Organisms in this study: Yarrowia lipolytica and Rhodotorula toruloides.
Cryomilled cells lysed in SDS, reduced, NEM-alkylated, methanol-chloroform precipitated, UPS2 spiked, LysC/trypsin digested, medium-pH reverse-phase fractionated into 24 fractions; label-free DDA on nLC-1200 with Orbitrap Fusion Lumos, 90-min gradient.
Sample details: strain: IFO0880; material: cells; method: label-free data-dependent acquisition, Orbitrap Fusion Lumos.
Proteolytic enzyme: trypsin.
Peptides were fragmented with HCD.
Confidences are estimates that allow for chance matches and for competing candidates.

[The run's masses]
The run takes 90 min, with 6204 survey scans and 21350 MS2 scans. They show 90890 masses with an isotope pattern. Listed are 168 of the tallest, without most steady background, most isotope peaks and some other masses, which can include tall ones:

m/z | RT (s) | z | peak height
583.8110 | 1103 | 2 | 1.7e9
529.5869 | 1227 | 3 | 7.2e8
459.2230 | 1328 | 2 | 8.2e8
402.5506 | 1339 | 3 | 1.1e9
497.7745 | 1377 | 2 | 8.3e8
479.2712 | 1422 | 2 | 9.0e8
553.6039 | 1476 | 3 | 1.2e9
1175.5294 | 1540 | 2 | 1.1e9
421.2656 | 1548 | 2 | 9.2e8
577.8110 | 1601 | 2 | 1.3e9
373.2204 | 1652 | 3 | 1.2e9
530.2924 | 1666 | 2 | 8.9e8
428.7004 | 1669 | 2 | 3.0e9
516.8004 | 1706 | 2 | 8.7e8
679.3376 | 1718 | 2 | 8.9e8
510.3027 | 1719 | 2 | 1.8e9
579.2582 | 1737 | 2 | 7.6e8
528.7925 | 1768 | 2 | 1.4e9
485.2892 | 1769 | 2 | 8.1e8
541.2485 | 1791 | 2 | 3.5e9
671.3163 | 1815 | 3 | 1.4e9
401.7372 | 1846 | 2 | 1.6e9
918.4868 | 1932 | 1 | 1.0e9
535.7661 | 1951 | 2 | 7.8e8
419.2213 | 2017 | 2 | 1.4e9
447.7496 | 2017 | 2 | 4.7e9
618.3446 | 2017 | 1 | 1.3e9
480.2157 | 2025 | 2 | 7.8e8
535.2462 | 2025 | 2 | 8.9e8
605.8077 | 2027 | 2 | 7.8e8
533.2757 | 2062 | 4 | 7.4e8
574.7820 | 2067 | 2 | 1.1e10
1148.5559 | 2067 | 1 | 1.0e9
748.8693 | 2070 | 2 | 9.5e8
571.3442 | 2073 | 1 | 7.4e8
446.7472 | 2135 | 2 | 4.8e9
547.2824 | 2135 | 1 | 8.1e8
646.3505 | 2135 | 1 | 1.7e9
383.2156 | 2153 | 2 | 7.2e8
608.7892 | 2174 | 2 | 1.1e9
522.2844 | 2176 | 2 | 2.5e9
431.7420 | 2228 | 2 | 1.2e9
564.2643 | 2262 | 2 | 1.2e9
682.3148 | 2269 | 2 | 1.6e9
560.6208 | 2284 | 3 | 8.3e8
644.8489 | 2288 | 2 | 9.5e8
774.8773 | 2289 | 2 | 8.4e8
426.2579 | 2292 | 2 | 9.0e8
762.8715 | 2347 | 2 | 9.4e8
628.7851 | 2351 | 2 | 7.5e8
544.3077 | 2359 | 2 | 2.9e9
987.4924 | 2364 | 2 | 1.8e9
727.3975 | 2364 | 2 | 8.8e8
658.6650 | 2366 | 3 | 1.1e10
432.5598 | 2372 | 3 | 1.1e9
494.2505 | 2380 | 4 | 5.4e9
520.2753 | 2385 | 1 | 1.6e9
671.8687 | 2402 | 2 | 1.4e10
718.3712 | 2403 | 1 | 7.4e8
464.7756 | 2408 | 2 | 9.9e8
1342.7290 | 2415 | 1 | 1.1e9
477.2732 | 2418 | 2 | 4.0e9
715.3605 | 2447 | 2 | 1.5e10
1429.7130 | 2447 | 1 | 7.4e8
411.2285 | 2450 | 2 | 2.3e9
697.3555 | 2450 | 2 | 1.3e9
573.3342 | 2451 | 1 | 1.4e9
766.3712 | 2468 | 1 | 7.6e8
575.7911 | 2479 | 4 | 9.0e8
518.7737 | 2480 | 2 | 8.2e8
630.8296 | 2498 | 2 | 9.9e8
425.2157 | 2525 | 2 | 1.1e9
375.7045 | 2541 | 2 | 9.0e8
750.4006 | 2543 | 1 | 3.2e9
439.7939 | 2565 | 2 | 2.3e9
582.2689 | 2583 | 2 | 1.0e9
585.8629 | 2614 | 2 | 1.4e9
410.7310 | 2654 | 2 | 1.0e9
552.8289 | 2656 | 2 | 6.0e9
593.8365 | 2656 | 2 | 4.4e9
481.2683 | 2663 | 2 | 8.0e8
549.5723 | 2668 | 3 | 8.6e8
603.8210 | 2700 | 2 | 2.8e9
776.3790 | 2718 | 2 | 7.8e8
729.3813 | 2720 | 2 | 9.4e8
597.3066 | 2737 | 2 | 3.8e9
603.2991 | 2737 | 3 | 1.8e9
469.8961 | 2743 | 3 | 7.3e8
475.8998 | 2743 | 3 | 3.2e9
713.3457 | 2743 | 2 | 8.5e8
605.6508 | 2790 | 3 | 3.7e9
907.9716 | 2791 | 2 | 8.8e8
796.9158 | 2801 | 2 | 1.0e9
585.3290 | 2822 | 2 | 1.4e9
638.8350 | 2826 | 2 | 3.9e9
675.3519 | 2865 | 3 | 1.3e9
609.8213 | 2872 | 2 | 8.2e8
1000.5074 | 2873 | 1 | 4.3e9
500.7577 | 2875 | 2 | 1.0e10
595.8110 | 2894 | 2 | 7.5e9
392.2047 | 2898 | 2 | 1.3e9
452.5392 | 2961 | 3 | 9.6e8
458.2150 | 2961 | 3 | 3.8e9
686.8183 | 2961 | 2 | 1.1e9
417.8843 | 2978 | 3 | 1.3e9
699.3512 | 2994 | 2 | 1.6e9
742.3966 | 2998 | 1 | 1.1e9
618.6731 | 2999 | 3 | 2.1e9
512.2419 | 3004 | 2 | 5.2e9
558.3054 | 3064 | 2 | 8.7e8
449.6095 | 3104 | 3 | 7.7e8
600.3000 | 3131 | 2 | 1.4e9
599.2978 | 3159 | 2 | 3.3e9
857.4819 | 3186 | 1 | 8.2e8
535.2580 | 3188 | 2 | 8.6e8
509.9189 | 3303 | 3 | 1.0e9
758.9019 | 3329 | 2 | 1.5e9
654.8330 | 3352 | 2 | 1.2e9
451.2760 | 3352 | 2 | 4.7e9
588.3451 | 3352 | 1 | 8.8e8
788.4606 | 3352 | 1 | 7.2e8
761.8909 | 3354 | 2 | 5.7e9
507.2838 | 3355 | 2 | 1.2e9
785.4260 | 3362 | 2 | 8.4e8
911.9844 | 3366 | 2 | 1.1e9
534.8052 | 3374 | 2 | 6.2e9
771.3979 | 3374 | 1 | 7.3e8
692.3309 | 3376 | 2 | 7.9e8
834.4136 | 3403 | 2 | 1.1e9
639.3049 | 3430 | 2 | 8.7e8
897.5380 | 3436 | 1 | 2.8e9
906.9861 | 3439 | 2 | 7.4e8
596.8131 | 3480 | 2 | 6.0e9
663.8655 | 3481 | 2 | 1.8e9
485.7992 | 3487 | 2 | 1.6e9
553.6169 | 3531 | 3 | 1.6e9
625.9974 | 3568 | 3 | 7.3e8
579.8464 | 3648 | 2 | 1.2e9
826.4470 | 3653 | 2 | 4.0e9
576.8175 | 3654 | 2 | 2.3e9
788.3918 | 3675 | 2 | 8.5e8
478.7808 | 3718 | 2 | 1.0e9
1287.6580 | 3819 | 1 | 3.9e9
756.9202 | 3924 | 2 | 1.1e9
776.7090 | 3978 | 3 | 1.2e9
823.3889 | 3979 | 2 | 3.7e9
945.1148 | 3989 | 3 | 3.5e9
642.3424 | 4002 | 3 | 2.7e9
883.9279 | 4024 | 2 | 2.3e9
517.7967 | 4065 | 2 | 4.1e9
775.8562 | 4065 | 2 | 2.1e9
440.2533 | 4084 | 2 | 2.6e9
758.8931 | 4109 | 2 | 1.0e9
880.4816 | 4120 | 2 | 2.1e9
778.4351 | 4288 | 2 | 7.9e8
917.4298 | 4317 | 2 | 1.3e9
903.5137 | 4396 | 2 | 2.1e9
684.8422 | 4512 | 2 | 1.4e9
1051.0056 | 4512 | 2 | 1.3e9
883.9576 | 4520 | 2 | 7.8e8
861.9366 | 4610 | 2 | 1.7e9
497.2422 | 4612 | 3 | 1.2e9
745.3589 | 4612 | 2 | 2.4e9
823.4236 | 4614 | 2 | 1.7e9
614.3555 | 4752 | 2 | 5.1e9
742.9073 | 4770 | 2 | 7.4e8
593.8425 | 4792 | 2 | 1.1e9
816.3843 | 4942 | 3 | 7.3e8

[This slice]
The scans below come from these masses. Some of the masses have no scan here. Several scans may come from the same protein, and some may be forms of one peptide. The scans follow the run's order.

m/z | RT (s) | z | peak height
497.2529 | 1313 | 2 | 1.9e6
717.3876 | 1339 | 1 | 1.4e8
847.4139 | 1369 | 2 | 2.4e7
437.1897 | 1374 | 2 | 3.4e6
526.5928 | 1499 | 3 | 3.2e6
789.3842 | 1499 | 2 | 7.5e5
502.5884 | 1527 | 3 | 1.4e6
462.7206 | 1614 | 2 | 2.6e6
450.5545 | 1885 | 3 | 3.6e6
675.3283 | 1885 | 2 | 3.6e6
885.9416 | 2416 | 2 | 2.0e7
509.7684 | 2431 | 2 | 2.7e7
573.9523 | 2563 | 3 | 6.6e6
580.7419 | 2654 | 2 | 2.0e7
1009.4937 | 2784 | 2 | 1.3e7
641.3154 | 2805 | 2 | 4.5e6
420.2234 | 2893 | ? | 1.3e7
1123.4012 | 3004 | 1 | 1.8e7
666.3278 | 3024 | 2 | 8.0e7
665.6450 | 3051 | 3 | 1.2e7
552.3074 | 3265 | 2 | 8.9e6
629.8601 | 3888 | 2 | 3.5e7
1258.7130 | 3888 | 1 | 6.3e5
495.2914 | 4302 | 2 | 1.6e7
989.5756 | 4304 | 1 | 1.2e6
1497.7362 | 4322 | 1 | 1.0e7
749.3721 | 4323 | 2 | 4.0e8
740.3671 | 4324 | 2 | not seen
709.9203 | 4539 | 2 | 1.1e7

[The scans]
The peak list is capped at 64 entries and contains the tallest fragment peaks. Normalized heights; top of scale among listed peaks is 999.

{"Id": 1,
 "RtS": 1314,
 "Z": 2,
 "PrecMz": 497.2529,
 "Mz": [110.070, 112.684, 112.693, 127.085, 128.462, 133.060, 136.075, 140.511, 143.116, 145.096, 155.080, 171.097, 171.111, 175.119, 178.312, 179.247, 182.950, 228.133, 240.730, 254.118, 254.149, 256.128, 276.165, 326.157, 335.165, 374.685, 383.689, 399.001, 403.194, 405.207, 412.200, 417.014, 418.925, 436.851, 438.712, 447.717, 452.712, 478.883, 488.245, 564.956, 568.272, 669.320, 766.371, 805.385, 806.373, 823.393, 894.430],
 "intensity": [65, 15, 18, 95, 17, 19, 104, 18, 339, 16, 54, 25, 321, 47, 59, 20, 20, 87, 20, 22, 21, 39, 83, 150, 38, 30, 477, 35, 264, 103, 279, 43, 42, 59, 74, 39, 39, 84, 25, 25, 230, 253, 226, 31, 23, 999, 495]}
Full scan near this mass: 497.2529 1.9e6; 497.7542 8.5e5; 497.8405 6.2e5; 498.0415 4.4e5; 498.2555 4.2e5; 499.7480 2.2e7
Hits:
1. VAGPTYETR - confident
What each peak is: 175.119 y1, 276.165 y2, 405.207 y3, 568.272 y4, 669.320 y5, 335.165 y5(2+), 766.371 y6, 383.689 y6(2+), 823.393 y7, 412.200 y7(2+), 894.430 y8, 447.717 y8(2+), 171.111 b2, 228.133 b3, 326.157 y5-H2O(2+), 374.685 y6-H2O(2+), 805.385 y7-H2O, 806.373 y7-NH3, 403.194 y7-H2O(2+), 438.712 y8-H2O(2+), 143.116 a2, 488.245 prec-H2O(2+), 127.085 int(GP-CO), 155.080 int(GP), 256.128 int(GPT), 136.075 imm(Y)

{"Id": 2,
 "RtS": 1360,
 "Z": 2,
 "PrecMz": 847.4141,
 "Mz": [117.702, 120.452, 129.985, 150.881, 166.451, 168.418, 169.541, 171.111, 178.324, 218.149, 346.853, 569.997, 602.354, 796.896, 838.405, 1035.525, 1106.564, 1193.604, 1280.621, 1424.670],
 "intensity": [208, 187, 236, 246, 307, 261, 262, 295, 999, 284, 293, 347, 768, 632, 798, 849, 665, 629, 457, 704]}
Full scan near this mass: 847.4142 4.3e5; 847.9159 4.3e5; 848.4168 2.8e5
Hits:
1. TPAGSSSATSSSAPTSVAK - probable
What each peak is: 218.149 y2, 602.354 y6, 1035.525 y11, 1106.564 y12, 1193.604 y13, 1280.621 y14, 1424.670 y16, 796.896 y18(2+), 171.111 a2, 838.405 prec-H2O(2+)

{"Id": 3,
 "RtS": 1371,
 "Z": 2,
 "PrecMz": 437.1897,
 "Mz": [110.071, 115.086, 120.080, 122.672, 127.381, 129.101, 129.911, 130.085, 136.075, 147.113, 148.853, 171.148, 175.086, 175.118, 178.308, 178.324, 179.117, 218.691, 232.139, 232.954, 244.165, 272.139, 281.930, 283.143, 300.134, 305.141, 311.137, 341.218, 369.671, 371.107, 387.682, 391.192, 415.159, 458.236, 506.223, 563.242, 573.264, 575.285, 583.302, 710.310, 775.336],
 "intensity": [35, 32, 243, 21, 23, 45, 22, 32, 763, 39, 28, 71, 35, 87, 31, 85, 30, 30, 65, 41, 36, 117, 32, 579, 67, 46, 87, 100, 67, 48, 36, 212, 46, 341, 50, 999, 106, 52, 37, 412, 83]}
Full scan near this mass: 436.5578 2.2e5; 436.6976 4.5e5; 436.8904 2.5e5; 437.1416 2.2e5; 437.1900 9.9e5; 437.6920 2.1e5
Hits:
1. YFGDSER - probable
What each peak is: 175.118 y1, 391.192 y3, 506.223 y4, 563.242 y5, 710.310 y6, 311.137 b2, 283.143 a2, 120.080 imm(F), 136.075 imm(Y)

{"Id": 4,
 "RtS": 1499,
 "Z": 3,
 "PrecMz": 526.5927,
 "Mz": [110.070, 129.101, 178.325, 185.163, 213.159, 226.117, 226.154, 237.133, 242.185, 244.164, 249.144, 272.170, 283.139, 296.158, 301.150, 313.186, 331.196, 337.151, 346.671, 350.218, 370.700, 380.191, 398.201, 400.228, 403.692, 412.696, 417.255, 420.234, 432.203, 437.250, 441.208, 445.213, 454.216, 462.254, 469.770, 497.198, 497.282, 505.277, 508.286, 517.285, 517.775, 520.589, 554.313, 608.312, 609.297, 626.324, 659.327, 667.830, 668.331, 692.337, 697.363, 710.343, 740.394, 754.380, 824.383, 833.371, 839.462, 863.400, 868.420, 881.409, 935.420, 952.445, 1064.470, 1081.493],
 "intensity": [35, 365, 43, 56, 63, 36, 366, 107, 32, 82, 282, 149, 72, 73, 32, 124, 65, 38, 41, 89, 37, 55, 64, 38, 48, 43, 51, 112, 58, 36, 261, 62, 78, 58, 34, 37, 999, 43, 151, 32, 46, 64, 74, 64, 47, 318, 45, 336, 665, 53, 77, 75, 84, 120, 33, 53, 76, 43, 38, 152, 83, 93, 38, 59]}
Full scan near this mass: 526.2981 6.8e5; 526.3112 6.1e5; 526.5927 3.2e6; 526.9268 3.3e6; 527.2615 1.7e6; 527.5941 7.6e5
Hits:
1. VHLSN(deam)GTNGAEPQPR - probable
What each peak is: 272.170 y2, 400.228 y3, 497.282 y4, 249.144 y4(2+), 626.324 y5, 697.363 y6, 754.380 y7, 868.420 y8, 237.133 b2, 350.218 b3, 437.250 b4, 609.297 b6, 710.343 b7, 824.383 b8, 412.696 b8(2+), 881.409 b9, 441.208 b9(2+), 952.445 b10, 1081.493 b11, 608.312 y5-H2O, 692.337 b7-H2O, 346.671 b7-H2O(2+), 403.692 b8-H2O(2+), 863.400 b9-H2O, 432.203 b9-H2O(2+), 935.420 b10-NH3, 1064.470 b11-NH3, 520.589 prec-H2O(3+), 226.117 int(PQ), 110.070 imm(H)

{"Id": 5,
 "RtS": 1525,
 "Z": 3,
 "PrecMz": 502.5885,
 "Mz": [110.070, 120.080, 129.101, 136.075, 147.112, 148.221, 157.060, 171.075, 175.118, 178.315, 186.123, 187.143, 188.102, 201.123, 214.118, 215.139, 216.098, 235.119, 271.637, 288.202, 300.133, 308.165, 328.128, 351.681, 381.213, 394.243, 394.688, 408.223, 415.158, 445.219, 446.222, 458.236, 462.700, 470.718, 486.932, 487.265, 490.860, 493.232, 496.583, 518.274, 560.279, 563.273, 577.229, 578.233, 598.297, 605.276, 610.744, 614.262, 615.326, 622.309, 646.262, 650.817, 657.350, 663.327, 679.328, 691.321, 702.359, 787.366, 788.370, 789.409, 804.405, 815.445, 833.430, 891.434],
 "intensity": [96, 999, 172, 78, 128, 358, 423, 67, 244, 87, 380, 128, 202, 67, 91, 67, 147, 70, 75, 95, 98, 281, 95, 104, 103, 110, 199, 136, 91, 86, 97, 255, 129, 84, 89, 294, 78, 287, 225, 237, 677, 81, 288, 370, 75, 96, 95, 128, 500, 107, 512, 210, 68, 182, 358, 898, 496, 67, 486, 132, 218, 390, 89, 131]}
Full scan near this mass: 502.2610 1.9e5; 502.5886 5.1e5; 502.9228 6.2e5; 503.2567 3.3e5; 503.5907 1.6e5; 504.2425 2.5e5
Hits:
1. RSTGTGMLSPHYAK - confident
What each peak is: 147.112 y1, 381.213 y3, 518.274 y4, 615.326 y5, 308.165 y5(2+), 702.359 y6, 351.681 y6(2+), 815.445 y7, 408.223 y7(2+), 560.279 b6, 691.321 b7, 804.405 b8, 891.434 b9, 446.222 b9(2+), 563.273 b11(2+), 129.101 y1-H2O, 201.123 y2-NH3, 598.297 y5-NH3, 271.637 b6-H2O(2+), 787.366 b8-NH3, 663.327 a7, 496.583 prec-H2O(3+), 216.098 int(GTG), 110.070 imm(H), 136.075 imm(Y)

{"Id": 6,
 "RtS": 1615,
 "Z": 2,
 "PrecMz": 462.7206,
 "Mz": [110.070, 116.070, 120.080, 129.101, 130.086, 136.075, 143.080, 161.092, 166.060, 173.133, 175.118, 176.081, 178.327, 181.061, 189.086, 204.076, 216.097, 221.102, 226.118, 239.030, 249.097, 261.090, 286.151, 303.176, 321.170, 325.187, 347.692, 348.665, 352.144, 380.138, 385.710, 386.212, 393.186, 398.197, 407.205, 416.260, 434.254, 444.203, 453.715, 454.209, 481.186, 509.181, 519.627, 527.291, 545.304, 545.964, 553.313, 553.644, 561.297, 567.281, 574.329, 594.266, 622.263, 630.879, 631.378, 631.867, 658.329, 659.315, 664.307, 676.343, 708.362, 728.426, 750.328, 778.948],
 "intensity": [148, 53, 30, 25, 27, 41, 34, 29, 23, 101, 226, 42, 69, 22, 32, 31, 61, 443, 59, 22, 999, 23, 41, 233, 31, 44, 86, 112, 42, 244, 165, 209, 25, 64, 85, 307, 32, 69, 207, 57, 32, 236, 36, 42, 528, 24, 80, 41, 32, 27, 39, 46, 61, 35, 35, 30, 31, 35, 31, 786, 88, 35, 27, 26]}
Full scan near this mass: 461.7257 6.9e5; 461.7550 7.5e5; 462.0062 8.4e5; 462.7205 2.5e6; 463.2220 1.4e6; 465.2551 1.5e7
Hits:
1. (pyro)-QHMEIQR - confident
What each peak is: 175.118 y1, 303.176 y2, 416.260 y3, 545.304 y4, 676.343 y5, 407.205 y6(2+), 249.097 b2, 380.138 b3, 509.181 b4, 622.263 b5, 750.328 b6, 286.151 y2-NH3, 527.291 y4-H2O, 658.329 y5-H2O, 659.315 y5-NH3, 398.197 y6-H2O(2+), 221.102 a2, 352.144 a3, 481.186 a4, 594.266 a5, 453.715 prec-H2O(2+), 454.209 prec-NH3(2+), 261.090 int(ME), 110.070 imm(H)

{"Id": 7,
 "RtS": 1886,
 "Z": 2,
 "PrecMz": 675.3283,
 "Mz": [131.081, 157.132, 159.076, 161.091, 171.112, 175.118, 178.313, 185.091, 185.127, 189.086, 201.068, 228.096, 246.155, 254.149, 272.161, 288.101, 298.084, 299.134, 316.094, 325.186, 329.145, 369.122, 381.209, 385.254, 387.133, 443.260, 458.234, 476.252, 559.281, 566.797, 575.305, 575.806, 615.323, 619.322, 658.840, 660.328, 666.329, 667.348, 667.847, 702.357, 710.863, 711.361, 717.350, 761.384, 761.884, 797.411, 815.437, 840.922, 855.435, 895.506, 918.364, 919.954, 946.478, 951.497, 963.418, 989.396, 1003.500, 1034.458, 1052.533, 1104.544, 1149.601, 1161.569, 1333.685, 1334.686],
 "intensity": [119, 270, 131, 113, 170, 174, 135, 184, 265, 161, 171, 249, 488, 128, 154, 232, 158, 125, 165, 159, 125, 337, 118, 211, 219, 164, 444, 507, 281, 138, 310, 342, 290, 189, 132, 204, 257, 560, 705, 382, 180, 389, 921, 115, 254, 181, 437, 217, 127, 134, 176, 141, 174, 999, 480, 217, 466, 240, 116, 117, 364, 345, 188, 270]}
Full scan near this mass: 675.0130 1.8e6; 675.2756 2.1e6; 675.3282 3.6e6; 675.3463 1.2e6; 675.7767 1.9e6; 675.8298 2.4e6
Compared with scan 5, the neutral mass is about 156.10 Da lighter. Shared peaks include scan 5's y3, y5, y6 and y7.
Hits:
1. STGTGMLSPHYAK - confident
What each peak is: 381.209 y3, 615.323 y5, 702.357 y6, 815.437 y7, 946.478 y8, 1003.500 y9, 1104.544 y10, 1161.569 y11, 189.086 b2, 228.096 b3-H2O, 329.145 b4-H2O, 161.091 a2

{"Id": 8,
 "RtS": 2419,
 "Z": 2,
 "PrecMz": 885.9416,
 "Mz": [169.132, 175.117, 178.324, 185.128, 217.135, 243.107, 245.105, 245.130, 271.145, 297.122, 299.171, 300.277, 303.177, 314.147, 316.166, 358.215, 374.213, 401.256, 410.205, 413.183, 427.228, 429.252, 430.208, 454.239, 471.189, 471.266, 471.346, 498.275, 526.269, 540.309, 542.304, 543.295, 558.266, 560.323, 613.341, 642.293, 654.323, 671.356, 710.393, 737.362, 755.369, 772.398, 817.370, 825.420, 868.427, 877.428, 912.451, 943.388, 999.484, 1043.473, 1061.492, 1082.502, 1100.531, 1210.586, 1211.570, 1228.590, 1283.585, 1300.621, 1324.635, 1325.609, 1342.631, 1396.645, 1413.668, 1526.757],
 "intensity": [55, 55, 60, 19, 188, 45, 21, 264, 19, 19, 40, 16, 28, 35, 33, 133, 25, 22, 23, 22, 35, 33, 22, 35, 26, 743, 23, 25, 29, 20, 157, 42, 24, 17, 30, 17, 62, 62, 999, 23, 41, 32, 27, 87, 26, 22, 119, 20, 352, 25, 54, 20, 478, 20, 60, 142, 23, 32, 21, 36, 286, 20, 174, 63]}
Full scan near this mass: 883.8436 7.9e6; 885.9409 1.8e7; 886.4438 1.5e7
Hits:
1. IMLANQTSSDPAAPAQR - confident
What each peak is: 175.117 y1, 303.177 y2, 374.213 y3, 471.266 y4, 542.304 y5, 613.341 y6, 710.393 y7, 825.420 y8, 912.451 y9, 999.484 y10, 1100.531 y11, 1228.590 y12, 1342.631 y13, 1413.668 y14, 1526.757 y15, 245.130 b2, 358.215 b3, 429.252 b4, 543.295 b5, 671.356 b6, 772.398 b7, 1061.492 b10, 1300.621 b13, 454.239 y4-NH3, 1210.586 y12-H2O, 1325.609 y13-NH3, 1396.645 y14-NH3, 526.269 b5-NH3, 654.323 b6-NH3, 755.369 b7-NH3, 1043.473 b10-H2O, 1211.570 b12-H2O, 1283.585 b13-NH3, 217.135 a2, 401.256 a4, 877.428 prec-NH3(2+), 185.128 int(LA), 243.107 int(NQ), 299.171 int(LAN), 314.147 int(ANQ), 316.166 int(MLA), 427.228 int(LANQ), 430.208 int(MLAN)

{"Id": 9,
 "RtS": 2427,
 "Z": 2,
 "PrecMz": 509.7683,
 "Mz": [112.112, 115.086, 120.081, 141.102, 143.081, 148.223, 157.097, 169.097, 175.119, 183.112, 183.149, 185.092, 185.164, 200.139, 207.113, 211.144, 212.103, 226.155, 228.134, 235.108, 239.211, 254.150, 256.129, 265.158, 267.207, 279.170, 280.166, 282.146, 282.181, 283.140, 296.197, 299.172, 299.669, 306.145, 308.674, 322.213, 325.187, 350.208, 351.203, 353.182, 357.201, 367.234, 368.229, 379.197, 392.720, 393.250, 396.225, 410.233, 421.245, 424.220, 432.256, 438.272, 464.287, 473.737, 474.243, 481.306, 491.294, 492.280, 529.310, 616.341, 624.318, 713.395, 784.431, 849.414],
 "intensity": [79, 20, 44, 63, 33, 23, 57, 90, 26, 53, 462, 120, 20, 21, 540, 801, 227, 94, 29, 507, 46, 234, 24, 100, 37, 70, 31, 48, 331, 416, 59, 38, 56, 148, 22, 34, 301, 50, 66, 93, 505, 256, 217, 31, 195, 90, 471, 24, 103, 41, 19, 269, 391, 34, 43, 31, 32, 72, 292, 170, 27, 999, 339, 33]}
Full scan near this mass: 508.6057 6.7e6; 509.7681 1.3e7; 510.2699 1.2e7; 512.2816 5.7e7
Hits:
1. SFAPSPSGLR - confident
What each peak is: 175.119 y1, 432.256 y4, 529.310 y5, 265.158 y5(2+), 616.341 y6, 308.674 y6(2+), 713.395 y7, 357.201 y7(2+), 784.431 y8, 392.720 y8(2+), 235.108 b2, 306.145 b3, 299.669 y6-H2O(2+), 207.113 a2, 256.129 int(APS), 282.146 int(PSP), 353.182 int(APSP), 120.081 imm(F)

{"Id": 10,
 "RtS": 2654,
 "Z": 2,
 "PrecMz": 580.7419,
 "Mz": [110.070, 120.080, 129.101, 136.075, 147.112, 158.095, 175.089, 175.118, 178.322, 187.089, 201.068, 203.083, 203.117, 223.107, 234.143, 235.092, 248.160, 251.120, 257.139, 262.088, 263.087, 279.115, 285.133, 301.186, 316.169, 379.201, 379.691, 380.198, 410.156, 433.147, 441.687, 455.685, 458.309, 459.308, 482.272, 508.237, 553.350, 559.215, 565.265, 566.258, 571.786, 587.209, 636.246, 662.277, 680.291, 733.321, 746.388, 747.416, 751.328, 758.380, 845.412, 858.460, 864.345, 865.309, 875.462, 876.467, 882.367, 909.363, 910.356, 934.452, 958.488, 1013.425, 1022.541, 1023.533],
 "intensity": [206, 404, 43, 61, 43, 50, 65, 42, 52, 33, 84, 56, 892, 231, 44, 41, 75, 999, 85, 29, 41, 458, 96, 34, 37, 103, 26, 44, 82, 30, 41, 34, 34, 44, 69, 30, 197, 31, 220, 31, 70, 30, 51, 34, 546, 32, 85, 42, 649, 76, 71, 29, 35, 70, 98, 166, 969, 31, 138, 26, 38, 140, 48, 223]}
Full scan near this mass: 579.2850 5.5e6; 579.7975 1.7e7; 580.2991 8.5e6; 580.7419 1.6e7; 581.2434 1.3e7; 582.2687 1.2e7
Hits:
1. FMMAN(deam)GEMTK - confident
What each peak is: 147.112 y1, 248.160 y2, 379.201 y3, 508.237 y4, 565.265 y5, 680.291 y6, 751.328 y7, 882.367 y8, 441.687 y8(2+), 279.115 b2, 410.156 b3, 129.101 y1-H2O, 662.277 y6-H2O, 733.321 y7-H2O, 251.120 a2, 175.089 int(MA-CO), 203.083 int(MA), 235.092 int(MM-CO), 263.087 int(MM), 120.080 imm(F)

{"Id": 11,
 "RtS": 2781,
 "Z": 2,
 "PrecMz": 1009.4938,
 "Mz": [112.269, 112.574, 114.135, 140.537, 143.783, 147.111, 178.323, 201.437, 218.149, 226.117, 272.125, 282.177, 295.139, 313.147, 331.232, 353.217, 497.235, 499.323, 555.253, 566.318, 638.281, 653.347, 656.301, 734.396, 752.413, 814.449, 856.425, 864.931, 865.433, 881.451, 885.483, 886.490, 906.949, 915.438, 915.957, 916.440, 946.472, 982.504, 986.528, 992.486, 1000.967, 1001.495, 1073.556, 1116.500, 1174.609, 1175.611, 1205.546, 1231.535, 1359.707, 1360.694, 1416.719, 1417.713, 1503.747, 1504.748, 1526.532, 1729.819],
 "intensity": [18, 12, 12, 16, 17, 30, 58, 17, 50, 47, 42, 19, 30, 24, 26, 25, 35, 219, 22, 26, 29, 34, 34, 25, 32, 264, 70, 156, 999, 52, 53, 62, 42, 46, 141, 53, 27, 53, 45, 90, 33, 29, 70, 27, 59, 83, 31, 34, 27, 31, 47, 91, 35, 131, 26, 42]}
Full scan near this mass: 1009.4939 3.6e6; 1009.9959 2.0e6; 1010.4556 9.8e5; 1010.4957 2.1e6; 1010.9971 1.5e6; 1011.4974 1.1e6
Hits:
1. STTPGASGGQTSTAPSMPALAK - confident
What each peak is: 147.111 y1, 218.149 y2, 331.232 y3, 499.323 y5, 814.449 y8, 885.483 y9, 986.528 y10, 1073.556 y11, 1174.609 y12, 1359.707 y14, 1416.719 y15, 1503.747 y16, 864.931 y19(2+), 856.425 y19-NH3(2+), 906.949 y20-NH3(2+), 272.125 b3-H2O, 497.235 b6-H2O, 1000.967 prec-NH3(2+), 226.117 int(PGA), 313.147 int(PGAS), 353.217 int(PALA), 1175.611 y12 M+1

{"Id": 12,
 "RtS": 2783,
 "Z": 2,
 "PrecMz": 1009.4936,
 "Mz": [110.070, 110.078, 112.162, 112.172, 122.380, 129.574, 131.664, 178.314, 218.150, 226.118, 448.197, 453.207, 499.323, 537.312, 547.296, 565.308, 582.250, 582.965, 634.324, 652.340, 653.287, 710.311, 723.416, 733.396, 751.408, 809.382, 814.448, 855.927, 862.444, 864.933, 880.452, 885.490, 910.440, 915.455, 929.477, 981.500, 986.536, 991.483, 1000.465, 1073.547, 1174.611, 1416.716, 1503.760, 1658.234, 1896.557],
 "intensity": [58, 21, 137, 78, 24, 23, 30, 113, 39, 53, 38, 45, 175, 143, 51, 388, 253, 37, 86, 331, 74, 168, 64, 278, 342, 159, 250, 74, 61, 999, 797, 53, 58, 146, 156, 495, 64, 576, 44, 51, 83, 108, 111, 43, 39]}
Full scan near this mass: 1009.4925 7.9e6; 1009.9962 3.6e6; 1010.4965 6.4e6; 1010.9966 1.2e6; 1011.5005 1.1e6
The same precursor as scan 11 and at about the same time. Recurring here: scan 11's y5, y8, y9, y10, y12, y15, y16 and y19(2+).
Hits:
1. STTPGASGGQTSTAPSMPALAK - confident
What each peak is: 218.150 y2, 499.323 y5, 814.448 y8, 885.490 y9, 986.536 y10, 1174.611 y12, 1416.716 y15, 1503.760 y16, 864.933 y19(2+), 915.455 y20(2+), 855.927 y19-H2O(2+), 226.118 int(PGA)

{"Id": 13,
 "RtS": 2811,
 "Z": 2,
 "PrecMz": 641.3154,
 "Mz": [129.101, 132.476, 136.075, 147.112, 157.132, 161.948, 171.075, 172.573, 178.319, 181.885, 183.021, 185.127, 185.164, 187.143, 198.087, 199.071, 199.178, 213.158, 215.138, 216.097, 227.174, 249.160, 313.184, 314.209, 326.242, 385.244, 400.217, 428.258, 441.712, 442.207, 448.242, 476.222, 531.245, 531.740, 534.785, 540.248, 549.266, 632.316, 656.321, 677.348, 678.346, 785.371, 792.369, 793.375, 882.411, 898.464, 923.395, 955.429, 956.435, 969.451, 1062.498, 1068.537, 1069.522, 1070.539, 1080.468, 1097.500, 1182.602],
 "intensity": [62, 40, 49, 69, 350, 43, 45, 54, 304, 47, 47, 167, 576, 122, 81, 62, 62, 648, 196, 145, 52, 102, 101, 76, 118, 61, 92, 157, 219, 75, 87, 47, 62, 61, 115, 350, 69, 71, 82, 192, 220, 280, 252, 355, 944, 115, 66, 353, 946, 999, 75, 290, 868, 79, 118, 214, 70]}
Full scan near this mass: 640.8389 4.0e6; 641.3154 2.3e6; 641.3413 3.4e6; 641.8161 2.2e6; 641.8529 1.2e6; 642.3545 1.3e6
Hits:
1. ALQSPEC(nem)PVGR - confident
What each peak is: 428.258 y4, 656.321 y5, 785.371 y6, 882.411 y7, 441.712 y7(2+), 969.451 y8, 1097.500 y9, 549.266 y9(2+), 185.127 b2, 313.184 b3, 400.217 b4, 476.222 y8-H2O(2+), 1080.468 y9-NH3, 540.248 y9-H2O(2+), 157.132 a2, 632.316 prec-H2O(2+)

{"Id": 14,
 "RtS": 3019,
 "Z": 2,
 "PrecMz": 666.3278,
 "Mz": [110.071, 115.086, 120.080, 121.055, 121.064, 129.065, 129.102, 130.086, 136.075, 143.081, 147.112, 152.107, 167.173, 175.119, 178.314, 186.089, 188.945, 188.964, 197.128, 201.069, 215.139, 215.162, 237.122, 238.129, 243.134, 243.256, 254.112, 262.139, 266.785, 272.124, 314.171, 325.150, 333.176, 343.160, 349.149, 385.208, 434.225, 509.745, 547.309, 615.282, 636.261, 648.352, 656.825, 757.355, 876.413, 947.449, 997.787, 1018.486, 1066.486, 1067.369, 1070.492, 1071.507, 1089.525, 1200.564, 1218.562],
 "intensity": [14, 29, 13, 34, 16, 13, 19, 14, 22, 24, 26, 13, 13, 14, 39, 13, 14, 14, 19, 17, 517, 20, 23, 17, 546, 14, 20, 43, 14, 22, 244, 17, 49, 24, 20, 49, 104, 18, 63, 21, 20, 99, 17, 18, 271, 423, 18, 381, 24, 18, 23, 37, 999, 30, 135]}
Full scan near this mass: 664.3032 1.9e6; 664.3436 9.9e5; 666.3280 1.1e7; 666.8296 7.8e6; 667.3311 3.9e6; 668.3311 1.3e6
Hits:
1. LEAAAC(nem)TLTADK - confident
What each peak is: 147.112 y1, 262.139 y2, 333.176 y3, 434.225 y4, 547.309 y5, 648.352 y6, 876.413 y7, 947.449 y8, 1018.486 y9, 509.745 y9(2+), 1089.525 y10, 1218.562 y11, 243.134 b2, 314.171 b3, 385.208 b4, 129.102 y1-H2O, 130.086 y1-NH3, 1071.507 y10-H2O, 1200.564 y11-H2O, 215.139 a2, 115.086 int(AA-CO), 143.081 int(AA), 254.112 int(EAA-H2O), 272.124 int(EAA), 343.160 int(EAAA)

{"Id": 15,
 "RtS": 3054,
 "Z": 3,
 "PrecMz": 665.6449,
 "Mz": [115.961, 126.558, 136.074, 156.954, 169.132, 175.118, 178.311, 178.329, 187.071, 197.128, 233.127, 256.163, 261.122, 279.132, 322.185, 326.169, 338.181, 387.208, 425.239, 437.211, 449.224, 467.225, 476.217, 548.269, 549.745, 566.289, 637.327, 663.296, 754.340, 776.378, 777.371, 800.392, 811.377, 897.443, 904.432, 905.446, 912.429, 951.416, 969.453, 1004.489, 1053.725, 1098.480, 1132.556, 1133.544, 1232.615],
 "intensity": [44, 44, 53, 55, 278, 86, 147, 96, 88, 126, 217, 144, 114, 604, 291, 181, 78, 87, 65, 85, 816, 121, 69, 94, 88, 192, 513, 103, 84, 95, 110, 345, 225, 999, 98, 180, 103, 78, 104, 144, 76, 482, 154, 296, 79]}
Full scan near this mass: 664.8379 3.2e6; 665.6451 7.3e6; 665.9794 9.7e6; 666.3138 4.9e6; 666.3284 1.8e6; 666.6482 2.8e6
Hits:
1. AWSHSLETGEPYAVEYR - confident
What each peak is: 175.118 y1, 338.181 y2, 467.225 y3, 566.289 y4, 637.327 y5, 800.392 y6, 897.443 y7, 449.224 y7(2+), 811.377 b7, 912.429 b8, 1098.480 b10, 549.745 b10(2+), 951.416 b9-H2O, 476.217 b9-H2O(2+), 187.071 int(GE), 233.127 int(PY-CO), 261.122 int(PY), 136.074 imm(Y)

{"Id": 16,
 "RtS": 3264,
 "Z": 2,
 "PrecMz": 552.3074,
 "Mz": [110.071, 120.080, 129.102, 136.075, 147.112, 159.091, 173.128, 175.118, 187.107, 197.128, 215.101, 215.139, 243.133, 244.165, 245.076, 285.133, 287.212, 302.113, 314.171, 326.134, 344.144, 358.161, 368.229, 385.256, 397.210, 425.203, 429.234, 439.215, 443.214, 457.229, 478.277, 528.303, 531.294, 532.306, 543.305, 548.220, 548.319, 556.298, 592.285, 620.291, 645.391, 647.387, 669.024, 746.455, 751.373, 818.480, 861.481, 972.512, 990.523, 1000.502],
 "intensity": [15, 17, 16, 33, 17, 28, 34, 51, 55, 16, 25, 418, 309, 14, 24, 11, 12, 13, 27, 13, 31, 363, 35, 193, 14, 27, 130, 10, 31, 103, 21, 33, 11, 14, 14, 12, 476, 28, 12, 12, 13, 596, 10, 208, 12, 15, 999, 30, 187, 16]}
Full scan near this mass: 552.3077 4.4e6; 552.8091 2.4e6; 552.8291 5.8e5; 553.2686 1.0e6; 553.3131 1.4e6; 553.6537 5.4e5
Hits:
1. LEDVVYPIR - confident
What each peak is: 175.118 y1, 385.256 y3, 548.319 y4, 647.387 y5, 746.455 y6, 861.481 y7, 990.523 y8, 243.133 b2, 358.161 b3, 457.229 b4, 556.298 b5, 368.229 y3-NH3, 531.294 y4-NH3, 972.512 y8-H2O, 439.215 b4-H2O, 215.139 a2, 429.234 a4, 528.303 a5, 543.305 prec-H2O(2+), 187.107 int(DV-CO), 215.101 int(DV), 245.076 int(ED), 314.171 int(DVV), 326.134 int(EDV-H2O), 344.144 int(EDV), 443.214 int(EDVV), 136.075 imm(Y)

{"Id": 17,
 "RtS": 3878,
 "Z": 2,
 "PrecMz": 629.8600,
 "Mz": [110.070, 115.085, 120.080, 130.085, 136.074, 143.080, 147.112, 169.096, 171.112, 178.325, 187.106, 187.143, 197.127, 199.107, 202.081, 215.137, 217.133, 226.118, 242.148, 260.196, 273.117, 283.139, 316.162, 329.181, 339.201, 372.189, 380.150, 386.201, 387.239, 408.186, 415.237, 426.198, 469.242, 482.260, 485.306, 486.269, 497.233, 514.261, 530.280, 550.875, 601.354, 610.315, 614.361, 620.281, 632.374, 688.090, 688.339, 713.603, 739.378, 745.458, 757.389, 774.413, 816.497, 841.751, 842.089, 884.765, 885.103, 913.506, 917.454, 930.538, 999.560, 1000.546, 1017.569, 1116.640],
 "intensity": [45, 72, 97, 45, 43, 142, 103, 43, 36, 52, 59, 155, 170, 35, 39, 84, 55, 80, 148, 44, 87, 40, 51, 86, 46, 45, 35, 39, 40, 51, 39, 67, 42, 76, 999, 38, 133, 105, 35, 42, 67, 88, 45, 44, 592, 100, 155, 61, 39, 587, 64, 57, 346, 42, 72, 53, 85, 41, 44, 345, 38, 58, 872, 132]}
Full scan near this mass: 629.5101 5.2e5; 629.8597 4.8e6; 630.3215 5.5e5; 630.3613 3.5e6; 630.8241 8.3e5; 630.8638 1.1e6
Hits:
1. AAVSNALFPQIK - confident
What each peak is: 147.112 y1, 260.196 y2, 485.306 y4, 632.374 y5, 745.458 y6, 816.497 y7, 930.538 y8, 1017.569 y9, 1116.640 y10, 143.080 b2, 242.148 b3, 329.181 b4, 514.261 b6, 774.413 b8, 130.085 y1-NH3, 913.506 y8-NH3, 999.560 y9-H2O, 1000.546 y9-NH3, 426.198 b5-NH3, 497.233 b6-NH3, 610.315 b7-NH3, 757.389 b8-NH3, 115.085 a2, 486.269 a6, 169.096 int(VS-H2O), 171.112 int(AV), 187.106 int(VS), 202.081 int(SN), 226.118 int(PQ), 273.117 int(SNA), 339.201 int(PQI), 372.189 int(AVSN), 386.201 int(SNAL), 120.080 imm(F)

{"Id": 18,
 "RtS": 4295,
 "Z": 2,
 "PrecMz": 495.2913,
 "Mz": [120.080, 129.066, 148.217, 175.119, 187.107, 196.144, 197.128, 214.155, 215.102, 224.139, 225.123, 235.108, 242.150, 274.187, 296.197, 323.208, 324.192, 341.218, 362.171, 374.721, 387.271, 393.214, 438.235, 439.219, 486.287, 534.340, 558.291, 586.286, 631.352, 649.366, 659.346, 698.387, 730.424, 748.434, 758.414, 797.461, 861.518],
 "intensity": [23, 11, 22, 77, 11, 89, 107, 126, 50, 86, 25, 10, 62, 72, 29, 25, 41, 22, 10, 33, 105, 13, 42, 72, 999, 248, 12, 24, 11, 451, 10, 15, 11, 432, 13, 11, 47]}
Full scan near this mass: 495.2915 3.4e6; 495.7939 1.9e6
Hits:
1. QLVDFLVR - confident
What each peak is: 175.119 y1, 274.187 y2, 387.271 y3, 534.340 y4, 649.366 y5, 748.434 y6, 374.721 y6(2+), 861.518 y7, 242.150 b2, 341.218 b3, 631.352 y5-H2O, 730.424 y6-H2O, 224.139 b2-H2O, 225.123 b2-NH3, 323.208 b3-H2O, 324.192 b3-NH3, 438.235 b4-H2O, 439.219 b4-NH3, 586.286 b5-NH3, 698.387 b6-H2O, 797.461 b7-H2O, 214.155 a2, 486.287 prec-H2O(2+), 187.107 int(VD-CO), 215.102 int(VD), 362.171 int(VDF), 120.080 imm(F)

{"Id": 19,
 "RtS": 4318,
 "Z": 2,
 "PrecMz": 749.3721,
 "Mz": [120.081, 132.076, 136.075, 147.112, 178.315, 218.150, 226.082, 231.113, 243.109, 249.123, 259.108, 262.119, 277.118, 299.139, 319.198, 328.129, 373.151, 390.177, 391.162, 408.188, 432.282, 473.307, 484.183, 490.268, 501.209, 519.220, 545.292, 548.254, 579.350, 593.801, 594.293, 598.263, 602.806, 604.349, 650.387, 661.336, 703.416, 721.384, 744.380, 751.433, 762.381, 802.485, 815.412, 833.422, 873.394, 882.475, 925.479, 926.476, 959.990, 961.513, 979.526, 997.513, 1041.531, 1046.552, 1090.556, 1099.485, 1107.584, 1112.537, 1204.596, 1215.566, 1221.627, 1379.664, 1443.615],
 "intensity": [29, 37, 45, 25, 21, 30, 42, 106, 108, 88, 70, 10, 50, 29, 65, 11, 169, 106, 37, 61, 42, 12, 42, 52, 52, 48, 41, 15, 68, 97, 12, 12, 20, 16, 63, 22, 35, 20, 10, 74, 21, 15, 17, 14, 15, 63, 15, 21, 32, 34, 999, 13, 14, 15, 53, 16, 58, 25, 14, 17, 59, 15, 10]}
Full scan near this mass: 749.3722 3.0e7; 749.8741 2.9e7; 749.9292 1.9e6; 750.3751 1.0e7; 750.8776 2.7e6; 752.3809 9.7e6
Hits:
1. EFNQPMTAFLTAK - confident
What each peak is: 147.112 y1, 218.150 y2, 319.198 y3, 432.282 y4, 579.350 y5, 650.387 y6, 751.433 y7, 882.475 y8, 979.526 y9, 490.268 y9(2+), 1107.584 y10, 1221.627 y11, 277.118 b2, 391.162 b3, 519.220 b4, 961.513 y9-H2O, 1090.556 y10-NH3, 545.292 y10-H2O(2+), 1204.596 y11-NH3, 602.806 y11-NH3(2+), 259.108 b2-H2O, 373.151 b3-H2O, 501.209 b4-H2O, 598.263 b5-H2O, 249.123 a2, 243.109 int(NQ), 262.119 int(FN), 390.177 int(FNQ), 548.254 int(PMTAF), 661.336 int(PMTAFL), 120.081 imm(F)

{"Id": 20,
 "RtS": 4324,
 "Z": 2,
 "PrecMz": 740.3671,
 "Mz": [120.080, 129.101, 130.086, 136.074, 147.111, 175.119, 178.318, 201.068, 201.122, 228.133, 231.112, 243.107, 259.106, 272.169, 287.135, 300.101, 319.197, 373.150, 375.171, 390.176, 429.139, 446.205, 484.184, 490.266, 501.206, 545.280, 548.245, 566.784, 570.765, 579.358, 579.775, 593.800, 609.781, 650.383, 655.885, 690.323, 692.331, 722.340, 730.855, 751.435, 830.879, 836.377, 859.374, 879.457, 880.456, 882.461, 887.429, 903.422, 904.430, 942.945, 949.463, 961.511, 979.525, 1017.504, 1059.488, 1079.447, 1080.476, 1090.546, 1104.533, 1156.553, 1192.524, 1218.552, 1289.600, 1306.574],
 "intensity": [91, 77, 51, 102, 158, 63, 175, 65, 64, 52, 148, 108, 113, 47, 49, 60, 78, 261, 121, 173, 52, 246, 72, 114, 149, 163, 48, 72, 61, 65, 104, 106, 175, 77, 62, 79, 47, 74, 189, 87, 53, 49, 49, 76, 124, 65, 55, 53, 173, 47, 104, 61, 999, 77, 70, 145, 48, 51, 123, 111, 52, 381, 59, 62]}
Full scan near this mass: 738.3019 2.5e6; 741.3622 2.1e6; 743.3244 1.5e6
Against scan 19, this peptide measures about 18.01 Da lighter. Shared peaks include that scan's y1, y3, y5, y6, y7, y8, y9 and y9(2+). Moved by the same mass: scan 19's b2 to 259.106, b3 to 373.150, b4 to 501.206.
Hits:
1. (pyro)-EFNQPMTAFLTAK - likely
What each peak is: 147.111 y1, 319.197 y3, 579.358 y5, 650.383 y6, 751.435 y7, 882.461 y8, 979.525 y9, 490.266 y9(2+), 259.106 b2, 373.150 b3, 501.206 b4, 129.101 y1-H2O, 130.086 y1-NH3, 201.122 y2-NH3, 961.511 y9-H2O, 1090.546 y10-NH3, 484.184 b4-NH3, 231.112 a2, 390.176 int(FNQ), 120.080 imm(F)

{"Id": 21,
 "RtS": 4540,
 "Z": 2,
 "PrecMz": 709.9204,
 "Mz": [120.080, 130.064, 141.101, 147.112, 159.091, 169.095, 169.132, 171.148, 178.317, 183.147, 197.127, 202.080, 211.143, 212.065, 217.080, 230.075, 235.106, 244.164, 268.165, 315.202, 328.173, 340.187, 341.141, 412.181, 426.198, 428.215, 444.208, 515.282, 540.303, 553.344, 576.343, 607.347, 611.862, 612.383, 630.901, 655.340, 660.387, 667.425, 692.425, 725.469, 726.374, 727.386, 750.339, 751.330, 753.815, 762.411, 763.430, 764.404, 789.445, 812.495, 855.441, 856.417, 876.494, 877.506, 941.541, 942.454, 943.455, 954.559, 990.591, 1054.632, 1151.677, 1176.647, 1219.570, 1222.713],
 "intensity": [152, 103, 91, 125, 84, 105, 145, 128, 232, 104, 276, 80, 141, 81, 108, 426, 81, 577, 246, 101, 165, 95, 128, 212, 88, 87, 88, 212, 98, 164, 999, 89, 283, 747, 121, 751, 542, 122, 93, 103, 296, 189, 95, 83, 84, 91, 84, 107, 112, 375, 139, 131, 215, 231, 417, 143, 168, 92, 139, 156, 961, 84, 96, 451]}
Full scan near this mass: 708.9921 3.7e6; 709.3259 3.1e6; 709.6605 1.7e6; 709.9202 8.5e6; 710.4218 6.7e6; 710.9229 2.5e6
Hits:
1. VPAPLESIPVLQR - confident
What each peak is: 612.383 y5, 725.469 y6, 812.495 y7, 941.541 y8, 1054.632 y9, 1151.677 y10, 576.343 y10(2+), 1222.713 y11, 611.862 y11(2+), 660.387 y12(2+), 197.127 b2, 268.165 b3, 607.347 b6, 789.445 b8-H2O, 169.132 a2, 141.101 int(PA-CO), 169.095 int(PA), 183.147 int(PL-CO), 211.143 int(PL), 217.080 int(ES), 340.187 int(PLE), 540.303 int(PLESI)

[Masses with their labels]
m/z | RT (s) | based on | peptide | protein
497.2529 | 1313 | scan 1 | VAGPTYETR | purine-nucleoside phosphorylase (A0A2T0A691)
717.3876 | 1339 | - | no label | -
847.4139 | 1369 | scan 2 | TPAGSSSATSSSAPTSVAK | BY PROTMAP: gi|647401031|emb|CDR46961.1| RHTO0S13e04104g1_1 [Rhodosporidium toruloides] (A0A0K3CS35)
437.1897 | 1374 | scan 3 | YFGDSER | DHHC palmitoyltransferase-domain containing protein (A0A2S9ZWZ6)
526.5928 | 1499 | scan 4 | VHLSN(deam)GTNGAEPQPR | DHHC palmitoyltransferase-domain containing protein (A0A2S9ZWZ6)
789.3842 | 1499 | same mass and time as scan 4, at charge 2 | VHLSN(deam)GTNGAEPQPR | DHHC palmitoyltransferase-domain containing protein (A0A2S9ZWZ6)
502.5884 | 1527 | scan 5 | RSTGTGMLSPHYAK | DHHC palmitoyltransferase-domain containing protein (A0A2S9ZWZ6)
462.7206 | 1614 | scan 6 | (pyro)-QHMEIQR | DHHC palmitoyltransferase-domain containing protein (A0A2S9ZWZ6)
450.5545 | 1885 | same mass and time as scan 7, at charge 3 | STGTGMLSPHYAK | DHHC palmitoyltransferase-domain containing protein (A0A2S9ZWZ6)
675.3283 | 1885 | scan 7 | STGTGMLSPHYAK | DHHC palmitoyltransferase-domain containing protein (A0A2S9ZWZ6)
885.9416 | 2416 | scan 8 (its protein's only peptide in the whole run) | IMLANQTSSDPAAPAQR | S-adenosylmethionine transporter (A0A0K3C895) (rests on one peptide)
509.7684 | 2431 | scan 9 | SFAPSPSGLR | histidine kinase (A0A0K3CRZ3)
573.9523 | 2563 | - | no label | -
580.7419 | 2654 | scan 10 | FMMAN(deam)GEMTK | Rab GDP dissociation inhibitor (A0A061B2M6)
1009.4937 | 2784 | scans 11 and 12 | STTPGASGGQTSTAPSMPALAK | BY PROTMAP: gi|647401031|emb|CDR46961.1| RHTO0S13e04104g1_1 [Rhodosporidium toruloides] (A0A0K3CS35)
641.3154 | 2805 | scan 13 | ALQSPEC(nem)PVGR | Glucosidase 2 subunit beta (A0A0K3CMZ7)
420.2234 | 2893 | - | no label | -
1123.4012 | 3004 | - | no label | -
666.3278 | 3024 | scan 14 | LEAAAC(nem)TLTADK | Phenazine biosynthesis PhzC/PhzF family protein (A0A0K3CHR1)
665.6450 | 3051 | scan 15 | AWSHSLETGEPYAVEYR | histidine kinase (A0A0K3CRZ3)
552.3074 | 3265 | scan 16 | LEDVVYPIR | purine-nucleoside phosphorylase (A0A2T0A691)
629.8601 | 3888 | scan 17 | AAVSNALFPQIK | Glucosidase 2 subunit beta (A0A0K3CMZ7)
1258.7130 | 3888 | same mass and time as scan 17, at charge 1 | AAVSNALFPQIK | Glucosidase 2 subunit beta (A0A0K3CMZ7)
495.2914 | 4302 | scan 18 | QLVDFLVR | Glucosidase 2 subunit beta (A0A0K3CMZ7)
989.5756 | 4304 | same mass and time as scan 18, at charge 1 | QLVDFLVR | Glucosidase 2 subunit beta (A0A0K3CMZ7)
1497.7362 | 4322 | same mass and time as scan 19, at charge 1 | EFNQPMTAFLTAK | Phenazine biosynthesis PhzC/PhzF family protein (A0A0K3CHR1)
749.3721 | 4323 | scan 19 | EFNQPMTAFLTAK | Phenazine biosynthesis PhzC/PhzF family protein (A0A0K3CHR1)
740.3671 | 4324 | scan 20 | (pyro)-EFNQPMTAFLTAK (uncertain) | Phenazine biosynthesis PhzC/PhzF family protein (A0A0K3CHR1), if the peptide is right
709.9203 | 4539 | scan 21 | VPAPLESIPVLQR | Glucosidase 2 subunit beta (A0A0K3CMZ7)

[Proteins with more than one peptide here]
- Scans 1 and 16: 2 peptides of purine-nucleoside phosphorylase (AAT19DRAFT_16276, A0A2T0A691). These scans cover residues 131-139 and 242-250 of its 414 residues.
- Scans 2, 11 and 12: 2 peptides of BY PROTMAP: gi|647401031|emb|CDR46961.1| RHTO0S13e04104g1_1 [Rhodosporidium toruloides] (FGENESH: predicted gene_18.59, A0A0K3CS35). These scans cover residues 948-966 and 1005-1026 of its 1045 residues.
- Scans 3, 4, 5, 6 and 7: 5 peptides of DHHC palmitoyltransferase-domain containing protein (AAT19DRAFT_11504, A0A2S9ZWZ6). These scans cover residues 26-32, 220-234, 725-738 and 942-948 of its 1547 residues.
- Scans 9 and 15: 2 peptides of histidine kinase (FGENESH: predicted gene_11.303, A0A0K3CRZ3). These scans cover residues 734-743 and 984-1000 of its 1632 residues.
- Scans 13, 17, 18 and 21: 4 peptides of Glucosidase 2 subunit beta (FGENESH: predicted gene_12.93, A0A0K3CMZ7). These scans cover residues 88-99, 827-839, 1020-1030 and 1311-1318 of its 1499 residues.
- Scans 14 and 19: 2 peptides of Phenazine biosynthesis PhzC/PhzF family protein (FGENESH: predicted gene_5.157, A0A0K3CHR1). These scans cover residues 114-126 and 172-183 of its 419 residues. Scan 20 may belong here too.